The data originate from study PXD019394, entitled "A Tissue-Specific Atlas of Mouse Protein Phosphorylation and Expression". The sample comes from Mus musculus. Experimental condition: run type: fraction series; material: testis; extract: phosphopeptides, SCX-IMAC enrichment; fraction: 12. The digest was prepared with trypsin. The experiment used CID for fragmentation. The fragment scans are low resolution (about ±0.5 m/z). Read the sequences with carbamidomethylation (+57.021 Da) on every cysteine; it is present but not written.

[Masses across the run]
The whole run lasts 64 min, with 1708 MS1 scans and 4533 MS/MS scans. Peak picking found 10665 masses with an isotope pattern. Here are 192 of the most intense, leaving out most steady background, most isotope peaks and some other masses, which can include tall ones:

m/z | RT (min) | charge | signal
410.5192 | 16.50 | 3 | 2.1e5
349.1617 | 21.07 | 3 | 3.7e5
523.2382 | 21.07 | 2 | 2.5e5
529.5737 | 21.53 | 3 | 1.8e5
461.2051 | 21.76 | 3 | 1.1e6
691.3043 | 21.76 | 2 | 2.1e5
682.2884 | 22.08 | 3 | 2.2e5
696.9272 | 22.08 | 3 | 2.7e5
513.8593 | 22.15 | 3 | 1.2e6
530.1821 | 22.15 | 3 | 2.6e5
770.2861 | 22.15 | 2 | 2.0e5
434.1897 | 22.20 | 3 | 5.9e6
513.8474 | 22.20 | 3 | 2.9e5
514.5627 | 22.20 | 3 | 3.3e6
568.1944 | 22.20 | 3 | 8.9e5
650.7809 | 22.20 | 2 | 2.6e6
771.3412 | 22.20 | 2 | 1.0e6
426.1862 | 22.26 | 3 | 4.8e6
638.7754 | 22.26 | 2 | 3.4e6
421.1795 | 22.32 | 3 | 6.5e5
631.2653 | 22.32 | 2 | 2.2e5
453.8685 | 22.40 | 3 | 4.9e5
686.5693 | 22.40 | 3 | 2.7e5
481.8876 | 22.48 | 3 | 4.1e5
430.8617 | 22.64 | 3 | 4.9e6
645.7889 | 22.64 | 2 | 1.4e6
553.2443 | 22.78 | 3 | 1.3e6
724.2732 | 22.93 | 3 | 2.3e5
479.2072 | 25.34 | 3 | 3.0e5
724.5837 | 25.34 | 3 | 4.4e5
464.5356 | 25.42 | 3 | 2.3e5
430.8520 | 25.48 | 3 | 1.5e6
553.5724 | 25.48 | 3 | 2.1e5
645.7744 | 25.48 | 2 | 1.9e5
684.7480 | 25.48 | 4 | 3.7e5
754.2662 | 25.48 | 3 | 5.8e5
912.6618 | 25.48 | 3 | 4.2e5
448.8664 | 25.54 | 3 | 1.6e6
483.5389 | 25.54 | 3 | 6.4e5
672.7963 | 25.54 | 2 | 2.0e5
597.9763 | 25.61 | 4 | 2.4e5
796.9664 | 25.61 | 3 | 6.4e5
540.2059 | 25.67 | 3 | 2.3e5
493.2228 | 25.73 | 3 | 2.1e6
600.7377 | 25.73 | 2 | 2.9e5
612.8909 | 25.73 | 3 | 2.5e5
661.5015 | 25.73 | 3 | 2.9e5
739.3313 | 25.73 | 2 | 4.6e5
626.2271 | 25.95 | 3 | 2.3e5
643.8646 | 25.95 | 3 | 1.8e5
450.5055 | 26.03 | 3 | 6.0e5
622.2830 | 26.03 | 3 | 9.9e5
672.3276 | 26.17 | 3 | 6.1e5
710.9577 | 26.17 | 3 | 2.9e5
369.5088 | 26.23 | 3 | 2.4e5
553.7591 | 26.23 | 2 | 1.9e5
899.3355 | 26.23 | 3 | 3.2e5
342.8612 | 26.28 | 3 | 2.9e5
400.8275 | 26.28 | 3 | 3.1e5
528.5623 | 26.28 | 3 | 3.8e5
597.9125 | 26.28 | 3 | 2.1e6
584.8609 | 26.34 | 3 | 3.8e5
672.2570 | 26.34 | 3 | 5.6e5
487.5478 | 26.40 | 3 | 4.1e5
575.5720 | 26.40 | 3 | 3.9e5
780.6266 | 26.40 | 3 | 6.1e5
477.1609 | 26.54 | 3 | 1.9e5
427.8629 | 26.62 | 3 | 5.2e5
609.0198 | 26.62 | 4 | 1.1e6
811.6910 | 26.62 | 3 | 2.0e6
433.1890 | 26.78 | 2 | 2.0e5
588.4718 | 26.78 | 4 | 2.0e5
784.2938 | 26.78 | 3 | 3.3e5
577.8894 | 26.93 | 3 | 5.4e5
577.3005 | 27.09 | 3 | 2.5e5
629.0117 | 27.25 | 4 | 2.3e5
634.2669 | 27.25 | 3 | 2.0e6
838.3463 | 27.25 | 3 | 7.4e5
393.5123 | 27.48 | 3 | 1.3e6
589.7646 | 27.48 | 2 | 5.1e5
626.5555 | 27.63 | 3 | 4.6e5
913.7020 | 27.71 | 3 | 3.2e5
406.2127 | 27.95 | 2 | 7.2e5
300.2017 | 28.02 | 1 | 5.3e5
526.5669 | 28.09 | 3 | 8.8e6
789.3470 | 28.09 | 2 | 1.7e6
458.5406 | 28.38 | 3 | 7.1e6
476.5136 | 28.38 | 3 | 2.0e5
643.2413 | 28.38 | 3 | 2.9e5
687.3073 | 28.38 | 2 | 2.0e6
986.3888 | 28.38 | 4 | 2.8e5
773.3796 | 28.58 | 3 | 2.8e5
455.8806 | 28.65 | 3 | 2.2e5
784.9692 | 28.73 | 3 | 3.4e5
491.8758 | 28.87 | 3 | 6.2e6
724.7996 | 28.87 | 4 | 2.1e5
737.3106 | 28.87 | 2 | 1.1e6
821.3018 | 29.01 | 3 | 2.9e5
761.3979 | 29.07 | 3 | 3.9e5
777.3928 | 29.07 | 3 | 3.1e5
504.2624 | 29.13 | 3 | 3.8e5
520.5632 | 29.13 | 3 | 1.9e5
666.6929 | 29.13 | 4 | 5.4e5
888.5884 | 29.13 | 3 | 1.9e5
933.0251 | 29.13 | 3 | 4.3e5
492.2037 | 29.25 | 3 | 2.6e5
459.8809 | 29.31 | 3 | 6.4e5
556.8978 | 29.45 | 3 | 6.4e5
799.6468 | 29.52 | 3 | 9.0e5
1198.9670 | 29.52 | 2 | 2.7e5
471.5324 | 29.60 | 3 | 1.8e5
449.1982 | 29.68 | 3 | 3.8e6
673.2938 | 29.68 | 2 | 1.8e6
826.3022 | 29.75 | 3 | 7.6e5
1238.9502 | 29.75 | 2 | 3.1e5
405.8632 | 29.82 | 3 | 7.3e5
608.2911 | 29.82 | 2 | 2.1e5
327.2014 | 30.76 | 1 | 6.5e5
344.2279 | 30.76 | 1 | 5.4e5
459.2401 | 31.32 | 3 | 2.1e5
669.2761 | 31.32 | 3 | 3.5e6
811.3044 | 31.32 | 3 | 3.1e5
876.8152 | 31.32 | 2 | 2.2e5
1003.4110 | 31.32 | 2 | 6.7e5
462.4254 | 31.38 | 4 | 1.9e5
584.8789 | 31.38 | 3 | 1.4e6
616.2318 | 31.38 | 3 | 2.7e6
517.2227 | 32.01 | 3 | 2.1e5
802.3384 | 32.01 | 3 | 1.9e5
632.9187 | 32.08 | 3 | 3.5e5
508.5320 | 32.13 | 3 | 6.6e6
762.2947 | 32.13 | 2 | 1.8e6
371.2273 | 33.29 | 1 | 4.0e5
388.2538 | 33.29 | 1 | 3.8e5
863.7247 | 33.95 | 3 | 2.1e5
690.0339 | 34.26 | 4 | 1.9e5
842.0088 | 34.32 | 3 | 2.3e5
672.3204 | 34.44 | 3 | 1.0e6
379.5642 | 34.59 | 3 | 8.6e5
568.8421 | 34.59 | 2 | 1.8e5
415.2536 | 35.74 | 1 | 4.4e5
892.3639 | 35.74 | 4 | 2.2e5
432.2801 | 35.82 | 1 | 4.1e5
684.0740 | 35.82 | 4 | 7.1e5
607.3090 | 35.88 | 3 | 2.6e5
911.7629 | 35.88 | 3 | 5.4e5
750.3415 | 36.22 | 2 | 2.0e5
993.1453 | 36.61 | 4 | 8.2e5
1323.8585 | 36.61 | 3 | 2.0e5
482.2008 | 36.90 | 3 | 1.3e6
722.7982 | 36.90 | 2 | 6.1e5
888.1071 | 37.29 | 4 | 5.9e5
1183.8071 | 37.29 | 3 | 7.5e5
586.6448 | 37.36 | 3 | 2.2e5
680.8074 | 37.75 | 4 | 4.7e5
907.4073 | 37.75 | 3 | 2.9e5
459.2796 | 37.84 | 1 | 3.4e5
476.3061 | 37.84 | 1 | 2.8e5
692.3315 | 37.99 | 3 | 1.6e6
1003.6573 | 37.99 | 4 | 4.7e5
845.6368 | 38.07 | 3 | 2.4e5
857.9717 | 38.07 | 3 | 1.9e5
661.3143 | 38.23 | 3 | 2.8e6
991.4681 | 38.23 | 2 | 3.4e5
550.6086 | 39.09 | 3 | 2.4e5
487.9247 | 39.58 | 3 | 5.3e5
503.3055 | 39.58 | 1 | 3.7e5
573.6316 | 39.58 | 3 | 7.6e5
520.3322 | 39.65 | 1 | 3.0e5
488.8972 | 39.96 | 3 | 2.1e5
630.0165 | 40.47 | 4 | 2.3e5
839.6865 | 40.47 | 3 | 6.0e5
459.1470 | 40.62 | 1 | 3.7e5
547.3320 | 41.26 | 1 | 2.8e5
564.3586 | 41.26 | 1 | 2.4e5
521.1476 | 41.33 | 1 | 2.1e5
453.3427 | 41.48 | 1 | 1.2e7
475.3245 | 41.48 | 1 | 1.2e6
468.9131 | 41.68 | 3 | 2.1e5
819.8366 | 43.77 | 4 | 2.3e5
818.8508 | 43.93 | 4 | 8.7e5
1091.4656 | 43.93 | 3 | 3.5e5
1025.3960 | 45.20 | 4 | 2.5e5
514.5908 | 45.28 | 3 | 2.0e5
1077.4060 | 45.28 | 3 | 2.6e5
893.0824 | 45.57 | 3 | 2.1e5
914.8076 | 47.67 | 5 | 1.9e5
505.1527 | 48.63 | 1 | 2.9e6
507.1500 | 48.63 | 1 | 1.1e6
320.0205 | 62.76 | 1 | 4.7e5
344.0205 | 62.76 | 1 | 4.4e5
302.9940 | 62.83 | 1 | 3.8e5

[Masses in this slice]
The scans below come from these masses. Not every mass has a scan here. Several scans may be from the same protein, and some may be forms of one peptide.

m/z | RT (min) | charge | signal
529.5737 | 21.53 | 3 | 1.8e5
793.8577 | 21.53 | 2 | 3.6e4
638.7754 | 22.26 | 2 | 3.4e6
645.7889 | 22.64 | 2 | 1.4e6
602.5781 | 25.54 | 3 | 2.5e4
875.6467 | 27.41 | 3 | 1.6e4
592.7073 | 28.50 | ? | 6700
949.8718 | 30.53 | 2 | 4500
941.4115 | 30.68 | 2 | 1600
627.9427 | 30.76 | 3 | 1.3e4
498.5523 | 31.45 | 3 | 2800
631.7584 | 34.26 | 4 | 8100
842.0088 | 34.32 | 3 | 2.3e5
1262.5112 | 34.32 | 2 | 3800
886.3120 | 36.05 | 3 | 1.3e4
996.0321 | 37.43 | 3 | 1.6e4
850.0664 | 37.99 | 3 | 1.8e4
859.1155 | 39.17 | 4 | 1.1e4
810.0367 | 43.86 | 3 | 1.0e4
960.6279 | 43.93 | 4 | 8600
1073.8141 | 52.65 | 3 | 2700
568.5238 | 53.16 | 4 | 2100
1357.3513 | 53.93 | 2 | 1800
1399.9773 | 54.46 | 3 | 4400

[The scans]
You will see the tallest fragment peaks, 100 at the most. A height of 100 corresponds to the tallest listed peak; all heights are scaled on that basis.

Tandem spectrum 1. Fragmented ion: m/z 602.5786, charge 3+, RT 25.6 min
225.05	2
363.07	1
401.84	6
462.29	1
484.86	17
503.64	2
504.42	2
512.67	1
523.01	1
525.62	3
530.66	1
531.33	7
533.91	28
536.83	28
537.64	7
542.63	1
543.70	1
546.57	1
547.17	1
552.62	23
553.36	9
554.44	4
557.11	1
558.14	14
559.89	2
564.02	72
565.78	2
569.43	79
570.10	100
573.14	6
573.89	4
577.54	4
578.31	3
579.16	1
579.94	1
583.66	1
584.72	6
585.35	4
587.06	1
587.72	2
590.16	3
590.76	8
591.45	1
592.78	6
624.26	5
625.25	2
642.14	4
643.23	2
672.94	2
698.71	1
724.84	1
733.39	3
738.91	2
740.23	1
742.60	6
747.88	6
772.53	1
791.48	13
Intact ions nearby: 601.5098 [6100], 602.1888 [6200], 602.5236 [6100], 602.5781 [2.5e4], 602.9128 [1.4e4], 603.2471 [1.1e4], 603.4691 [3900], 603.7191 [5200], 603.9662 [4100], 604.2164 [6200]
Ranked matches: {"SHSS(ph)SSSPS(ph)PSRVTSR": 0.35, "SHSSSSS(ph)PS(ph)PSRVTSR": 0.20, "SHSSS(ph)SSPS(ph)PSRVTSR": 0.20, "SHSSSS(ph)SPS(ph)PSRVTSR": 0.10}
Protein: Serine/arginine repetitive matrix protein 2 (Srrm2, Q8BTI8)
Ions assigned (first sequence): y7(2+) = 401.84, y9(2+) = 533.91, y10(2+) = 577.54, y13(2+) = 747.88, y14(2+) = 791.48, b2 = 225.05, y9-H3PO4(2+) = 484.86, y14-H3PO4(2+) = 742.60, b7-H3PO4 = 642.14, p-H3PO4(3+) = 570.10, b7-H3PO4 iso1 = 643.23

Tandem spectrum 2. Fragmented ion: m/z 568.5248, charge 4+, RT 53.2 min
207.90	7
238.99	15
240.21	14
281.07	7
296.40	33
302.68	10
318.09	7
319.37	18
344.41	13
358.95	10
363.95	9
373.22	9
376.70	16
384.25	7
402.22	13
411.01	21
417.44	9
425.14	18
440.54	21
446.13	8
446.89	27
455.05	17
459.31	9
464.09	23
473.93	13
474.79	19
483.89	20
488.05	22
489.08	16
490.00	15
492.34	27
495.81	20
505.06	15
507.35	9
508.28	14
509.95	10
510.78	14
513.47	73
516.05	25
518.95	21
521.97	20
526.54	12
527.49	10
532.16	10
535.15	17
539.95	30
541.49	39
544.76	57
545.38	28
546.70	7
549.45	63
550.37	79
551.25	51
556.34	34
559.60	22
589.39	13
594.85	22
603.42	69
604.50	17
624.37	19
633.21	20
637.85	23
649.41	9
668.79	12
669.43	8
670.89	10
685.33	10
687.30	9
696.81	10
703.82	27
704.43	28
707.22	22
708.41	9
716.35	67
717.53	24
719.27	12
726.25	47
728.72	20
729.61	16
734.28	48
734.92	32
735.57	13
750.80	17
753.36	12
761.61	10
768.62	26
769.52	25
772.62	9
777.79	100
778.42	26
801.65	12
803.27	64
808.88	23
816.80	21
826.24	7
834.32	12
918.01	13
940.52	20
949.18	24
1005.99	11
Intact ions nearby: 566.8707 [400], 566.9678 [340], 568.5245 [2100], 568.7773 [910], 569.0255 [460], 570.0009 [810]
Ranked matches: {"ARS(ph)NENLDKIDMSLDDIIK with an M+1 precursor": 0.99}
Protein: UAP56-interacting factor (Fyttd1, Q91Z49)
Ions assigned: y3 = 373.22, y5 = 603.42, y6 = 716.35, y7 = 803.27, y14(2+) = 816.80, b6(2+) = 376.70, b11(2+) = 668.79, b12(2+) = 734.28, b13(2+) = 777.79, b14(2+) = 834.32, b17(2+) = 1005.99, b7-H3PO4(2+) = 384.25, b12-H3PO4(2+) = 685.33, y5 iso1 = 604.50, y6 iso1 = 717.53

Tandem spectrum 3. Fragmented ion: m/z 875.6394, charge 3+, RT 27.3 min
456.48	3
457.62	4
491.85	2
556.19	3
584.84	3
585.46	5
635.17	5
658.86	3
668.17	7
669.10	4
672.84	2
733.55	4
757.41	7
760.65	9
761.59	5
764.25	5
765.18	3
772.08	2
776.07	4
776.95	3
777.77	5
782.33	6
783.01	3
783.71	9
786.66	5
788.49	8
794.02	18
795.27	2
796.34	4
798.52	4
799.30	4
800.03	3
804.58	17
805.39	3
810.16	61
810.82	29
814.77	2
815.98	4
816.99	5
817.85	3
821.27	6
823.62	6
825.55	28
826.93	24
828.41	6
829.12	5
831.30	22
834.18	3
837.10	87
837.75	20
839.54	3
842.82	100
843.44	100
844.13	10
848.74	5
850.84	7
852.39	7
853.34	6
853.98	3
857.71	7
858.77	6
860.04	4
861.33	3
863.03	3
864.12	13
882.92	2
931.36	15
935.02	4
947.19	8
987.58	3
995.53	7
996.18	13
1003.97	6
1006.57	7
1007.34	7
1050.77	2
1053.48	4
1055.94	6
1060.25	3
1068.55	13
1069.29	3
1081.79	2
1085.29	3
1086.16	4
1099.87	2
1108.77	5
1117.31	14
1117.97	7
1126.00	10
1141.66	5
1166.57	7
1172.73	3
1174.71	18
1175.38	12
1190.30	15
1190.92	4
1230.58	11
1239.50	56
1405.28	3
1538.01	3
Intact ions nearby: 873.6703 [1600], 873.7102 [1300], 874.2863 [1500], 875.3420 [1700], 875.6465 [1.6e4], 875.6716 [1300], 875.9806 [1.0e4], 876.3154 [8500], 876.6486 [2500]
Ranked matches: {"ADRLEGDRS(ph)EGS(ph)GQENENEDEE": 0.90}
Protein: DDB1- and CUL4-associated factor 6 (Dcaf6, Q9DC22)
Ions assigned: y5 = 635.17, y6 = 764.25, y8 = 1007.34, b7 = 757.41, b14(2+) = 810.16, b16(2+) = 931.36, b17(2+) = 996.18, b20(3+) = 783.71, b21(2+) = 1239.50, b21(3+) = 826.93, b11-H3PO4(2+) = 584.84, b14-H3PO4(2+) = 760.65, b15-H3PO4(2+) = 825.55, b18-H3PO4(2+) = 1003.97, b19-H3PO4(2+) = 1068.55, b20-H3PO4(2+) = 1126.00, b21-H3PO4(2+) = 1190.30, b21-H2O(2+) = 1230.58, b19(2+) or y9-H2O = 1117.31, y10-NH3 or b20(2+) = 1175.38, p-H3PO4(3+) = 843.44, y6 iso1 = 765.18

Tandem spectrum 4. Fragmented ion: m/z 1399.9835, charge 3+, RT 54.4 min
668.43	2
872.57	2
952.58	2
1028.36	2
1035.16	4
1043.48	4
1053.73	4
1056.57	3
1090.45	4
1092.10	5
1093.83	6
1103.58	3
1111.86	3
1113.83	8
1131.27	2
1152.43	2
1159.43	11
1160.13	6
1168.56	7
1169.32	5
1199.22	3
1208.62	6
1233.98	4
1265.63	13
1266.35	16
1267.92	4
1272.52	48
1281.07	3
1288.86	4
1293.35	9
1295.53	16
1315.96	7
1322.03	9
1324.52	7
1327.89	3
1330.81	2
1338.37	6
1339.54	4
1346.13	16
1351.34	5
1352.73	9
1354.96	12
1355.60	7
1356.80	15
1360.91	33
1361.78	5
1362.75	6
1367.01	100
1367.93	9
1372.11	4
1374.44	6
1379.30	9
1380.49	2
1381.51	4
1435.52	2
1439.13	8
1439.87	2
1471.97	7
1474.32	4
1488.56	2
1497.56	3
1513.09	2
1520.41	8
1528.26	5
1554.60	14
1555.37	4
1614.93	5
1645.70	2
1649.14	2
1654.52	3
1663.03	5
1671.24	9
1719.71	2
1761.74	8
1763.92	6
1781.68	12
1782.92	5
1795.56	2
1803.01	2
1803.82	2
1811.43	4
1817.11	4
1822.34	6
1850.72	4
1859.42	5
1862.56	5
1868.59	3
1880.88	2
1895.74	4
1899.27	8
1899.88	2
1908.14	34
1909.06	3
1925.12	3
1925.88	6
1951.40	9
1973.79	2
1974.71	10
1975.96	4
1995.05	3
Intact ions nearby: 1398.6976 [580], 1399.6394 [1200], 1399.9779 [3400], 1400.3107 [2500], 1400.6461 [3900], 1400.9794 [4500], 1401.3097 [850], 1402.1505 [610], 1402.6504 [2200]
Ranked matches: {"SKS(ph)PPPPEEEAKDEEEDQTLVNLDTYTSDLHFQISK with an M+1 precursor": 0.50, "S(ph)KSPPPPEEEAKDEEEDQTLVNLDTYTSDLHFQISK with an M+1 precursor": 0.35}
Protein: Heterogeneous nuclear ribonucleoprotein U-like protein 2 (Hnrnpul2, Q00PI9)
Ions assigned (first sequence): y13 = 1554.60, y15 = 1781.68, y16 = 1880.88, y26(2+) = 1520.41, y28(2+) = 1649.14, y33(2+) = 1908.14, y33(3+) = 1272.52, b17 = 1974.71, b21(2+) = 1208.62, b22(2+) = 1265.63, b24(2+) = 1379.30, b33(2+) = 1925.88, y17-H2O = 1975.96, y33-H2O(3+) = 1266.35, y34-H3PO4(3+) = 1295.53, b16-H3PO4 = 1761.74, b24-H3PO4(2+) = 1330.81, b27-H3PO4(2+) = 1513.09, b30-H3PO4(2+) = 1671.24, b21-H3PO4(2+) or b20(2+) = 1159.43, b23(2+) or b34(3+) = 1322.03, y33-NH3(2+) or y33-H2O(2+) = 1899.27, p-H3PO4(3+) = 1367.01

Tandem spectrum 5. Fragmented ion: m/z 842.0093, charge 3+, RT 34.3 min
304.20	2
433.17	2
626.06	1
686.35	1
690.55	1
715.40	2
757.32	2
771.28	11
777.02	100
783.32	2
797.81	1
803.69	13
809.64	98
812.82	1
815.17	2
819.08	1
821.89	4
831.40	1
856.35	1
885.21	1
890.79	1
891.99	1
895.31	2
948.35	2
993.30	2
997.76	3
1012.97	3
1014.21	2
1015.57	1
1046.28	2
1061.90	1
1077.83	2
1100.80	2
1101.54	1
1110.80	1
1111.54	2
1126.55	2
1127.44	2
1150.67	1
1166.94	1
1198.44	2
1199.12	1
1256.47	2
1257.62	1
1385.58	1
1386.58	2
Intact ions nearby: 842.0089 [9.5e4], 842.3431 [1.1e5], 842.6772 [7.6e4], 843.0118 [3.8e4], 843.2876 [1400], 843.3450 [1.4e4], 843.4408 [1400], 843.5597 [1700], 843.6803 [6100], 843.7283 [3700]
Ranked matches: {"KGGQSNEALELEEKES(ph)S(ph)DEER": 0.99}
Protein: Small integral membrane protein 24 (Smim24, Q0VG18)
Ions assigned: y2 = 304.20, y17(2+) = 1077.83, b15(2+) = 821.89, y12-H3PO4(2+) = 771.28, b18-H3PO4(2+) = 997.76, b20-H3PO4(2+) = 1126.55, p-H3PO4(3+) = 809.64

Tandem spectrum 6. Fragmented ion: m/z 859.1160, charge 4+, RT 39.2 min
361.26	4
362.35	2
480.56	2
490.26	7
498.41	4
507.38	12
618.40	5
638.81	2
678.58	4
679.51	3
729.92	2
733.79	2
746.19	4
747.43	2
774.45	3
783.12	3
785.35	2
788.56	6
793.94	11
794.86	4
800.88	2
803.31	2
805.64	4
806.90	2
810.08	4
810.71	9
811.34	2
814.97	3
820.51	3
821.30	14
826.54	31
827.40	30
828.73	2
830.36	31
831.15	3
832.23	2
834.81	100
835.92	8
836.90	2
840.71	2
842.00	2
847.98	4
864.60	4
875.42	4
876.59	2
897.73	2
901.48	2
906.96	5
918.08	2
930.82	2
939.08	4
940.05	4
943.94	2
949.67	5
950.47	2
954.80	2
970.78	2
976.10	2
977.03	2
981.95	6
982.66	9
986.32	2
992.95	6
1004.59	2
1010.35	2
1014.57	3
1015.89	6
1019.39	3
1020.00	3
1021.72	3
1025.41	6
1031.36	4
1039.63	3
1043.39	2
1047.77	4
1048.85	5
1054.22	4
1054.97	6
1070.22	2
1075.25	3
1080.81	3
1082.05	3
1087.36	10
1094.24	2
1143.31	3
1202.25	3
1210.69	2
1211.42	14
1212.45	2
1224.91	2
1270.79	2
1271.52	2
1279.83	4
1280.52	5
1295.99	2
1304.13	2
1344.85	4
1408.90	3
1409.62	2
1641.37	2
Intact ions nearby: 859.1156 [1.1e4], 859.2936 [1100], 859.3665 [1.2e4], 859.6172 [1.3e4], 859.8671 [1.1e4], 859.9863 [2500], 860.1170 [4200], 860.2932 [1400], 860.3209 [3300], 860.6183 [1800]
Ranked matches: {"KNTTKPETIPDMEDS(ph)PPVSDS(ph)EEQQESVR": 0.40, "KNTTKPETIPDMEDS(ph)PPVS(ph)DSEEQQESVR": 0.15, "KNT(ph)TKPETIPDMEDSPPVSDS(ph)EEQQESVR": 0.05, "KNTT(ph)KPETIPDMEDSPPVSDS(ph)EEQQESVR": 0.05}
Protein: Death-inducer obliterator 1 (Dido1, Q8C9B9), if the peptide is right
Ions assigned (first sequence): y3 = 361.26, y4 = 490.26, y5 = 618.40, y7 = 875.42, y17(2+) = 1039.63, y20(2+) = 1211.42, b9(2+) = 507.38, b14(2+) = 800.88, b21(3+) = 810.71, b28(3+) = 1087.36, b22-H3PO4(3+) = 821.30, p-H3PO4(4+) = 834.81, y3 iso1 = 362.35, y7 iso1 = 876.59

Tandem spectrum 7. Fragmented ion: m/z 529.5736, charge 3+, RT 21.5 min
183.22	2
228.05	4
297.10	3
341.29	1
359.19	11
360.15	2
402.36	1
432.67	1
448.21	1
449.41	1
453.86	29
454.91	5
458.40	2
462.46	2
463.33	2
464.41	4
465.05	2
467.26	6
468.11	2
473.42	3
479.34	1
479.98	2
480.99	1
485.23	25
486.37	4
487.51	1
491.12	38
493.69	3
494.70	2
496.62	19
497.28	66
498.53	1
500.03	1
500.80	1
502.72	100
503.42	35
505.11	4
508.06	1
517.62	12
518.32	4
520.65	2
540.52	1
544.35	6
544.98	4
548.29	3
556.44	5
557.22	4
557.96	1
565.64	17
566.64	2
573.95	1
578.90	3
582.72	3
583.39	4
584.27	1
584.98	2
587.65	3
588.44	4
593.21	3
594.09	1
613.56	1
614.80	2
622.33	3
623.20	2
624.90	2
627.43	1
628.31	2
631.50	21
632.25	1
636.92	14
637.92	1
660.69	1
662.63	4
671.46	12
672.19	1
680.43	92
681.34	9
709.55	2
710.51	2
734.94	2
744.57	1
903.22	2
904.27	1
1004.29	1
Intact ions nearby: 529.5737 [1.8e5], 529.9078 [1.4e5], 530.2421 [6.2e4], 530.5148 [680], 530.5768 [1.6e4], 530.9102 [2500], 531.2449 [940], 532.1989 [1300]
Ranked matches: {"VKSST(ph)PPRQS(ph)PSR": 0.95}
Protein: Serine/arginine repetitive matrix protein 2 (Srrm2, Q8BTI8)
Ions assigned: y3 = 359.19, y8(2+) = 502.72, y10(2+) = 636.92, b5 = 583.39, b8(2+) = 467.26, y5-H3PO4 = 556.44, y9-H3PO4(2+) = 544.35, y11-H3PO4(2+) = 631.50, y11-H2O(2+) = 671.46, b5-H3PO4 = 485.23, b6 or y11(2+) = 680.43, p-H3PO4(3+) = 497.28, y3 iso1 = 360.15, b5-H3PO4 iso1 = 486.37, b5 iso1 = 584.27

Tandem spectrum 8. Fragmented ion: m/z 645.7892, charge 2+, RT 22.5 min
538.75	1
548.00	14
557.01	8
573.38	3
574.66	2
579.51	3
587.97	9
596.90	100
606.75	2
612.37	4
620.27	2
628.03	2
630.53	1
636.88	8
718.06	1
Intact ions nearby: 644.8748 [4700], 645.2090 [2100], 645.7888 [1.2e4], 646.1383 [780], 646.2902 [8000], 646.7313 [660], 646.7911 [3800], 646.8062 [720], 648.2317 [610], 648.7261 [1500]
Ranked matches: {"GRS(ph)RT(ph)PLTSR": 0.50}
Protein: Serine/arginine repetitive matrix protein 2 (Srrm2, Q8BTI8), if the peptide is right
Ions assigned: y5 = 573.38, b5-H3PO4 = 620.27, p-H3PO4(2+) = 596.90, p-H2O(2+) = 636.88

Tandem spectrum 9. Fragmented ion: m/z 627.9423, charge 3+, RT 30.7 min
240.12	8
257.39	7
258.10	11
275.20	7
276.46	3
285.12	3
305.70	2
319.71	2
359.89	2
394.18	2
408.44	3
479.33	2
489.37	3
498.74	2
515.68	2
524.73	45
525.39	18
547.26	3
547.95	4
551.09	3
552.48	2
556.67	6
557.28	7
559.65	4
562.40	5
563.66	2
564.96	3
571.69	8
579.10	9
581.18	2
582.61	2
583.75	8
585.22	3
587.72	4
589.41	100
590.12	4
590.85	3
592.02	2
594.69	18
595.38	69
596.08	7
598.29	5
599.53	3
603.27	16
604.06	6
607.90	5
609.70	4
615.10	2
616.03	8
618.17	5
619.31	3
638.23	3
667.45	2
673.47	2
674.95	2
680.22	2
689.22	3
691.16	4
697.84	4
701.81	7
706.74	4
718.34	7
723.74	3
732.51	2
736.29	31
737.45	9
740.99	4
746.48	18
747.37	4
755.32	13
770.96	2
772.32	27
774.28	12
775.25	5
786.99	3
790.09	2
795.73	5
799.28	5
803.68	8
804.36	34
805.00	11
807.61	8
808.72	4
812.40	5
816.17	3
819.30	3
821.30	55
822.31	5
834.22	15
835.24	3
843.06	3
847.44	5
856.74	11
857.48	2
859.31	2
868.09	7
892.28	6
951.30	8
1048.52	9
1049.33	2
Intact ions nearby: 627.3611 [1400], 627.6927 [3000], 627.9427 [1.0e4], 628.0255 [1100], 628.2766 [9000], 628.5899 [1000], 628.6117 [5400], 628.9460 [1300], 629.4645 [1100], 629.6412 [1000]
Ranked matches: {"RKS(ph)QSS(ph)PPYSTIDQK": 0.85, "RKS(ph)QS(ph)SPPYSTIDQK": 0.10}
Protein: Nik-related protein kinase (Nrk, Q9R0G8)
Ions assigned (first sequence): y2 = 275.20, y8 = 951.30, y9 = 1048.52, y9(2+) = 524.73, b6 = 834.22, b13(2+) = 804.36, y2-NH3 = 258.10, y11-H3PO4(2+) = 603.27, b6-H3PO4 = 736.29, b9-H3PO4(2+) = 547.26, b10-H3PO4(2+) = 590.85, b12-H3PO4(2+) = 697.84, b13-H3PO4(2+) = 755.32, b14-H3PO4(2+) = 819.30, p-H3PO4(3+) = 595.38, b6-H3PO4 iso1 = 737.45, b6 iso1 = 835.24, y9 iso1 = 1049.33

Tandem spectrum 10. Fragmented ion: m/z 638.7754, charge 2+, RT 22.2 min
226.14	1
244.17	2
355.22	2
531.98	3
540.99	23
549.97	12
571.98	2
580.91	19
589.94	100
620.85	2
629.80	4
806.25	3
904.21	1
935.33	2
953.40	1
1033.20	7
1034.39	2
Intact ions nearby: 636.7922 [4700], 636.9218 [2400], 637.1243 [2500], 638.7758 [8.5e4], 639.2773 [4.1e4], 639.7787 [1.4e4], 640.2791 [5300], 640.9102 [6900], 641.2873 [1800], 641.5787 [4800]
Ranked matches: {"RGS(ph)RS(ph)SIEPK": 0.35, "RGS(ph)RSS(ph)IEPK": 0.30, "RGSRS(ph)S(ph)IEPK": 0.25}
Protein: Serine/arginine repetitive matrix protein 2 (Srrm2, Q8BTI8)
Ions assigned (first sequence): y2 = 244.17, y8(2+) = 531.98, b7 = 904.21, b8 = 1033.20, y2-H2O = 226.14, y3-H2O = 355.22, b7-H3PO4 = 806.25, b8-H3PO4 = 935.33, p-H3PO4(2+) = 589.94, p-H2O(2+) = 629.80, b8 iso1 = 1034.39

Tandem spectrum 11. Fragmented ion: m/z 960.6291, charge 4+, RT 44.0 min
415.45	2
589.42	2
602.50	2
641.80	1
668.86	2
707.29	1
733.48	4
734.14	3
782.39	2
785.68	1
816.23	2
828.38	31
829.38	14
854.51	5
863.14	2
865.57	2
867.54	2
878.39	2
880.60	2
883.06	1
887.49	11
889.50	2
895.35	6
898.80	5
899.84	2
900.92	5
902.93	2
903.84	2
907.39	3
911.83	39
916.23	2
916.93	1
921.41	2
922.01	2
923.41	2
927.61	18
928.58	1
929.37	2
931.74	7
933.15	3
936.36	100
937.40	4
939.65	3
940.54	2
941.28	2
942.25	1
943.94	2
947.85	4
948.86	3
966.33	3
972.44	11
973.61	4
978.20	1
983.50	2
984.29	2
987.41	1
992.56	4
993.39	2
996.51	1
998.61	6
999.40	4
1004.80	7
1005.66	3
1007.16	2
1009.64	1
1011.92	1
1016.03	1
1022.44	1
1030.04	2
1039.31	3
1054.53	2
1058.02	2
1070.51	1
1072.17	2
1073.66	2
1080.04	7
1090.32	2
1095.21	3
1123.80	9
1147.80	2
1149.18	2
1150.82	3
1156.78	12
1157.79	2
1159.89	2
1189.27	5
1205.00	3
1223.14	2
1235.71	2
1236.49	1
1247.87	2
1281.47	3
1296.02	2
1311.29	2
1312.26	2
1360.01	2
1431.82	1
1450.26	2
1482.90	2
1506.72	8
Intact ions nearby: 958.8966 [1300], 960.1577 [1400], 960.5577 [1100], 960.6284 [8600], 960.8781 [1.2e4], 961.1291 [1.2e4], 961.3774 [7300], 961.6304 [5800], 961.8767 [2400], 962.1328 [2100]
Ranked matches: unidentified

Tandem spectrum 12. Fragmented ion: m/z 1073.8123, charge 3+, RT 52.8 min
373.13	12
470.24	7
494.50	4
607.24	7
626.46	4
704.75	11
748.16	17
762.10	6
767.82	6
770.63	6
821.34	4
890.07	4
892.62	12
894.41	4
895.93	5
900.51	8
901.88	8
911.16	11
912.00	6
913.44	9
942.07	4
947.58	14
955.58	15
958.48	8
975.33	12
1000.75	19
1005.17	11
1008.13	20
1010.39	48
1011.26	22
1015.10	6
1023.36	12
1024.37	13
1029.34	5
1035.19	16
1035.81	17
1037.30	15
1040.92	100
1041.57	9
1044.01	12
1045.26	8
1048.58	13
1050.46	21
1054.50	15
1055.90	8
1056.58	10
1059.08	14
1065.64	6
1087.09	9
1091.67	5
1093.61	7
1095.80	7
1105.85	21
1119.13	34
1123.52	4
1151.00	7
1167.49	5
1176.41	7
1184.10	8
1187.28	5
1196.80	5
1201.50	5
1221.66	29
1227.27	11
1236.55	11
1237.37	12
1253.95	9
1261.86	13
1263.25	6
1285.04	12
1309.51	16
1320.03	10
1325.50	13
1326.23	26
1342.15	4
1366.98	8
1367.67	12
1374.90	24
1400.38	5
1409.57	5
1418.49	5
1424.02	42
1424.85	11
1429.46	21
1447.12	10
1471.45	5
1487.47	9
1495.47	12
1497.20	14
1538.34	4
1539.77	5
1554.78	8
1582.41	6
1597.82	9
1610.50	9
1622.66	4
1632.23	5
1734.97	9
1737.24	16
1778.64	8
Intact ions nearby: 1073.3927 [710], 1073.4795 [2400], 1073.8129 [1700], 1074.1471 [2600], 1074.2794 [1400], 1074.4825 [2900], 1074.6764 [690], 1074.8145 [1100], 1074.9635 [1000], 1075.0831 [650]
Ranked matches: {"TKLEPEPHFDDMVTCS(ph)Q(deam)IVYNFNPEK": 0.45, "TKLEPEPHFDDMVTCS(ph)QIVYNFNPEK with an M+1 precursor": 0.35}
Protein: Probable helicase senataxin (Setx, A2AKX3)
Ions assigned (first sequence): y3 = 373.13, y6 = 748.16, y7 = 911.16, y8 = 1010.39, y9 = 1123.52, y20(2+) = 1261.86, y21(2+) = 1326.23, y24(2+) = 1495.47, b11 = 1309.51, b13 = 1539.77, b20(2+) = 1236.55, b22(2+) = 1366.98, b23(2+) = 1424.02, y4-NH3 = 470.24, y7-NH3 = 894.41, b10-H2O = 1176.41, b14-H2O = 1622.66, b16-H2O(2+) = 975.33, b18-H3PO4(2+) = 1056.58, b20-H3PO4(2+) = 1187.28, b19-H3PO4(2+) or b18(2+) = 1105.85, y22(2+) or b23-H3PO4(2+) = 1374.90, p-H3PO4(3+) = 1040.92, y7 iso1 = 912.00, y8 iso1 = 1011.26

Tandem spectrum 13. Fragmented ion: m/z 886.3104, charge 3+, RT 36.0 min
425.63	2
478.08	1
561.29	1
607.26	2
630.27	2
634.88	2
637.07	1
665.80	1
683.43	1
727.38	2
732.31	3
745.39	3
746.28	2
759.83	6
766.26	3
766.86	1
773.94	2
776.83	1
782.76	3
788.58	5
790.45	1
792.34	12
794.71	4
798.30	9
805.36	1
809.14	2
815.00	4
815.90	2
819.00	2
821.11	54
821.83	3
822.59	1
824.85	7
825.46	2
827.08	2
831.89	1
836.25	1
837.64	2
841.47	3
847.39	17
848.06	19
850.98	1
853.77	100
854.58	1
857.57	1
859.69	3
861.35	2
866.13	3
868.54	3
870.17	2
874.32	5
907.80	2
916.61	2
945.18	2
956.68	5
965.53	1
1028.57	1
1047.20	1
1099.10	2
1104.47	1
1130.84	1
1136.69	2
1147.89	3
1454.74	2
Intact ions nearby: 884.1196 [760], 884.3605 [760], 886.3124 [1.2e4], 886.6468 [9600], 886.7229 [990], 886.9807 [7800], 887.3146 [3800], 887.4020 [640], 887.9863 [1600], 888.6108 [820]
Ranked matches: {"SPGKLFDS(ph)S(ph)DDEDS(ph)DSKEDSTR": 0.60, "SPGKLFDS(ph)S(ph)DDEDSDS(ph)KEDSTR": 0.20}
Protein: Nucleolar protein 8 (Nol8, Q3UHX0), if the peptide is right
Ions assigned (first sequence): y12(2+) = 732.31, y15(2+) = 956.68, b7 = 745.39, b19(2+) = 1147.89, y15-H3PO4(2+) = 907.80, y20-H3PO4(3+) = 792.34, b19-H3PO4(2+) = 1099.10, p-H3PO4(3+) = 853.77

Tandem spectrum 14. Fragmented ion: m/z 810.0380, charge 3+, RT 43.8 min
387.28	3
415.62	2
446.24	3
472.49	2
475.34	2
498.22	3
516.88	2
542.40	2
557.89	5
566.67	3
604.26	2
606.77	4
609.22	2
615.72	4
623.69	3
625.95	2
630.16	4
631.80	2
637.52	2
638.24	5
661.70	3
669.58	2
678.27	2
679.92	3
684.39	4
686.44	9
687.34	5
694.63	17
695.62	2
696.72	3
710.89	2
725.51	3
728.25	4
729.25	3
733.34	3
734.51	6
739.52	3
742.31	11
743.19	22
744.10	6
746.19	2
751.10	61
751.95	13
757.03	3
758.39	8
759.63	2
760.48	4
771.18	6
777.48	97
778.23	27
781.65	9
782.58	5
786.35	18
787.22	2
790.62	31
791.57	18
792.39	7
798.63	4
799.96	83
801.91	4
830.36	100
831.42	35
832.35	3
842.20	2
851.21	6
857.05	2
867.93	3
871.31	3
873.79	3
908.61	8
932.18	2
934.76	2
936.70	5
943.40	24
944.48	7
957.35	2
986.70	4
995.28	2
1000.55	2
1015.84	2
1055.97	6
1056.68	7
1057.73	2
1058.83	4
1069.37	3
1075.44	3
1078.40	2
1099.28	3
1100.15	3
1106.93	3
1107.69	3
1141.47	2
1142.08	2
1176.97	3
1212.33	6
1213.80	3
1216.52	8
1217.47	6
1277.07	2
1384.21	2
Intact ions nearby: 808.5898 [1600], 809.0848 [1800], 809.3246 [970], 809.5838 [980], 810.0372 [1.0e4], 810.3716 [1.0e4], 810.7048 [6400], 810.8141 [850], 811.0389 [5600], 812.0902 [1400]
Ranked matches: {"SKDDS(ph)DKENICLLPEESIQK": 0.95}
Protein: S phase cyclin A-associated protein in the ER (Scaper, F8VQ70)
Ions assigned: y4 = 475.34, y5 = 604.26, y6 = 733.34, y7 = 830.36, y8 = 943.40, y10 = 1216.52, b4 = 446.24, b6 = 728.25, b9 = 1099.28, b10 = 1212.33, b12(2+) = 743.19, b13(2+) = 799.96, b6-H3PO4 = 630.16, b10-H3PO4(2+) = 557.89, b13-H3PO4(2+) = 751.10, b13-H2O(2+) = 790.62, b11(2+) or b18-H3PO4(3+) = 686.44, p-H3PO4(3+) = 777.48, y7 iso1 = 831.42, y8 iso1 = 944.48, y10 iso1 = 1217.47

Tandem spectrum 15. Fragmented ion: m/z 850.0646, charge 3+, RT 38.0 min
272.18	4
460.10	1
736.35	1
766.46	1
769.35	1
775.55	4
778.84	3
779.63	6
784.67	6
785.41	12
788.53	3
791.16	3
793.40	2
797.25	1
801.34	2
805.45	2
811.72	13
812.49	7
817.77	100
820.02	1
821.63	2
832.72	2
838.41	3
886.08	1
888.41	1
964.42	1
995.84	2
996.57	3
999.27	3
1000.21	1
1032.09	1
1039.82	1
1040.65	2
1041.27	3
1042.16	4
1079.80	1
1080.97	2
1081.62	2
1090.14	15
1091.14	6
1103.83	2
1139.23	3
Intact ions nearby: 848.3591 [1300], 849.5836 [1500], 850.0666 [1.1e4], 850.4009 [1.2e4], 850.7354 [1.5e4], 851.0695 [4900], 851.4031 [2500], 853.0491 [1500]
Ranked matches: {"DKFS(ph)PTQDRPESSTVLKVT(ph)PR": 0.50, "DKFS(ph)PTQDRPES(ph)STVLKVTPR": 0.25, "DKFS(ph)PTQDRPESS(ph)TVLKVTPR": 0.15}
Protein: Serine/arginine repetitive matrix protein 2 (Srrm2, Q8BTI8)
Ions assigned (first sequence): y2 = 272.18, y20(3+) = 811.72, b19-H3PO4(2+) = 1090.14, p-H3PO4(3+) = 817.77

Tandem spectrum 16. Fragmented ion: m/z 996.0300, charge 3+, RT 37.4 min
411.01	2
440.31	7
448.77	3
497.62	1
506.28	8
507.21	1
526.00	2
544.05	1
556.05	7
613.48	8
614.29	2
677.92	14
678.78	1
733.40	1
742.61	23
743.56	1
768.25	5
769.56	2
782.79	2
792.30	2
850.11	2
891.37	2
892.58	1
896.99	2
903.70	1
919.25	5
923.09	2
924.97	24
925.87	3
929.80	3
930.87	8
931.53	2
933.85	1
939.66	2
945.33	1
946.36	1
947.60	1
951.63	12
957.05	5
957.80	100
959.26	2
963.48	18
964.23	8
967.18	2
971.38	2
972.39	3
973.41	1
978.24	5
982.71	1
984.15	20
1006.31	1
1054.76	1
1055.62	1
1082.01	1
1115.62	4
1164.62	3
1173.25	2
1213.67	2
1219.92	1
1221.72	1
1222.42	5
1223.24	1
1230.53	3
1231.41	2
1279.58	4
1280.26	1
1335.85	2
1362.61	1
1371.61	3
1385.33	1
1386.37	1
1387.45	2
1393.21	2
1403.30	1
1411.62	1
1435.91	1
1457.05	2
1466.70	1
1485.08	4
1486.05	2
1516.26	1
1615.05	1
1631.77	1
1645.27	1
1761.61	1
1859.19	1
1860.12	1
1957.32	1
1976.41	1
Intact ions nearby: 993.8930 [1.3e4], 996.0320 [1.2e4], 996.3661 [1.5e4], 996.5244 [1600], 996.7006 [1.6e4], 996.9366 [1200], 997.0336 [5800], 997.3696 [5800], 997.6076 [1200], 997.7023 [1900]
Ranked matches: no confident match

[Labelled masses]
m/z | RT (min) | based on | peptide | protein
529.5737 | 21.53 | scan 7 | VKSST(ph)PPRQS(ph)PSR | Srrm2
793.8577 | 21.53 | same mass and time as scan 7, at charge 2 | VKSST(ph)PPRQS(ph)PSR | Srrm2
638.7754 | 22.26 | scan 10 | RGS(ph)RS(ph)SIEPK (site uncertain) | Srrm2
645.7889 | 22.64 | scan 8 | GRS(ph)RT(ph)PLTSR (uncertain) | Srrm2, if the peptide is right
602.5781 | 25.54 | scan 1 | SHSS(ph)SSSPS(ph)PSRVTSR (site uncertain) | Srrm2
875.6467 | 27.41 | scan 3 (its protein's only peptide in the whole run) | ADRLEGDRS(ph)EGS(ph)GQENENEDEE | Dcaf6 (rests on one peptide)
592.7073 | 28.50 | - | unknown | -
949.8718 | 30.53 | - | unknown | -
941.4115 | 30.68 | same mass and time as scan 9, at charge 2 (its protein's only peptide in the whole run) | RKS(ph)QSS(ph)PPYSTIDQK (site uncertain) | Nrk (rests on one peptide)
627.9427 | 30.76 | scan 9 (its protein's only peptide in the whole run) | RKS(ph)QSS(ph)PPYSTIDQK (site uncertain) | Nrk (rests on one peptide)
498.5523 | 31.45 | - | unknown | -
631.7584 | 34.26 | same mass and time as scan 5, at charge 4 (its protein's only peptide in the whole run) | KGGQSNEALELEEKES(ph)S(ph)DEER | Smim24 (rests on one peptide)
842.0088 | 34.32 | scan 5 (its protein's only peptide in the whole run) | KGGQSNEALELEEKES(ph)S(ph)DEER | Smim24 (rests on one peptide)
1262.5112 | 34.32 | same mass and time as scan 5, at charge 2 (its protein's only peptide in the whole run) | KGGQSNEALELEEKES(ph)S(ph)DEER | Smim24 (rests on one peptide)
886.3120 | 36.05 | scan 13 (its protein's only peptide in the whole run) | SPGKLFDS(ph)S(ph)DDEDS(ph)DSKEDSTR (uncertain) | Nol8, if the peptide is right (rests on one peptide)
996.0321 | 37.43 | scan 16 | unknown | -
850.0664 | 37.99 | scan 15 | DKFS(ph)PTQDRPESSTVLKVT(ph)PR (site uncertain) | Srrm2
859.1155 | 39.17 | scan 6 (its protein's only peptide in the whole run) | KNTTKPETIPDMEDS(ph)PPVSDS(ph)EEQQESVR (only a guess) | Dido1, if the peptide is right (rests on one peptide)
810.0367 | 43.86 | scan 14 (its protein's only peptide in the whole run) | SKDDS(ph)DKENICLLPEESIQK | Scaper (rests on one peptide)
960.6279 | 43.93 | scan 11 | unknown | -
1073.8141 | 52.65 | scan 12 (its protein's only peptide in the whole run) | TKLEPEPHFDDMVTCS(ph)Q(deam)IVYNFNPEK (uncertain) | Setx (rests on one peptide)
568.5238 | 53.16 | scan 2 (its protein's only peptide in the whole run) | ARS(ph)NENLDKIDMSLDDIIK with an M+1 precursor | Fyttd1 (rests on one peptide)
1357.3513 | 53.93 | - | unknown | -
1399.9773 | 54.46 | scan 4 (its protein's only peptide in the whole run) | SKS(ph)PPPPEEEAKDEEEDQTLVNLDTYTSDLHFQISK with an M+1 precursor (site uncertain) | Hnrnpul2 (rests on one peptide)

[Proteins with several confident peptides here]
- Scans 1, 7, 10 and 15: 4 peptides of Serine/arginine repetitive matrix protein 2 (Srrm2, Q8BTI8). These scans cover residues 873-885, 903-918, 1148-1168 and 1626-1635 of its 2703 residues. Scan 8 may belong here too.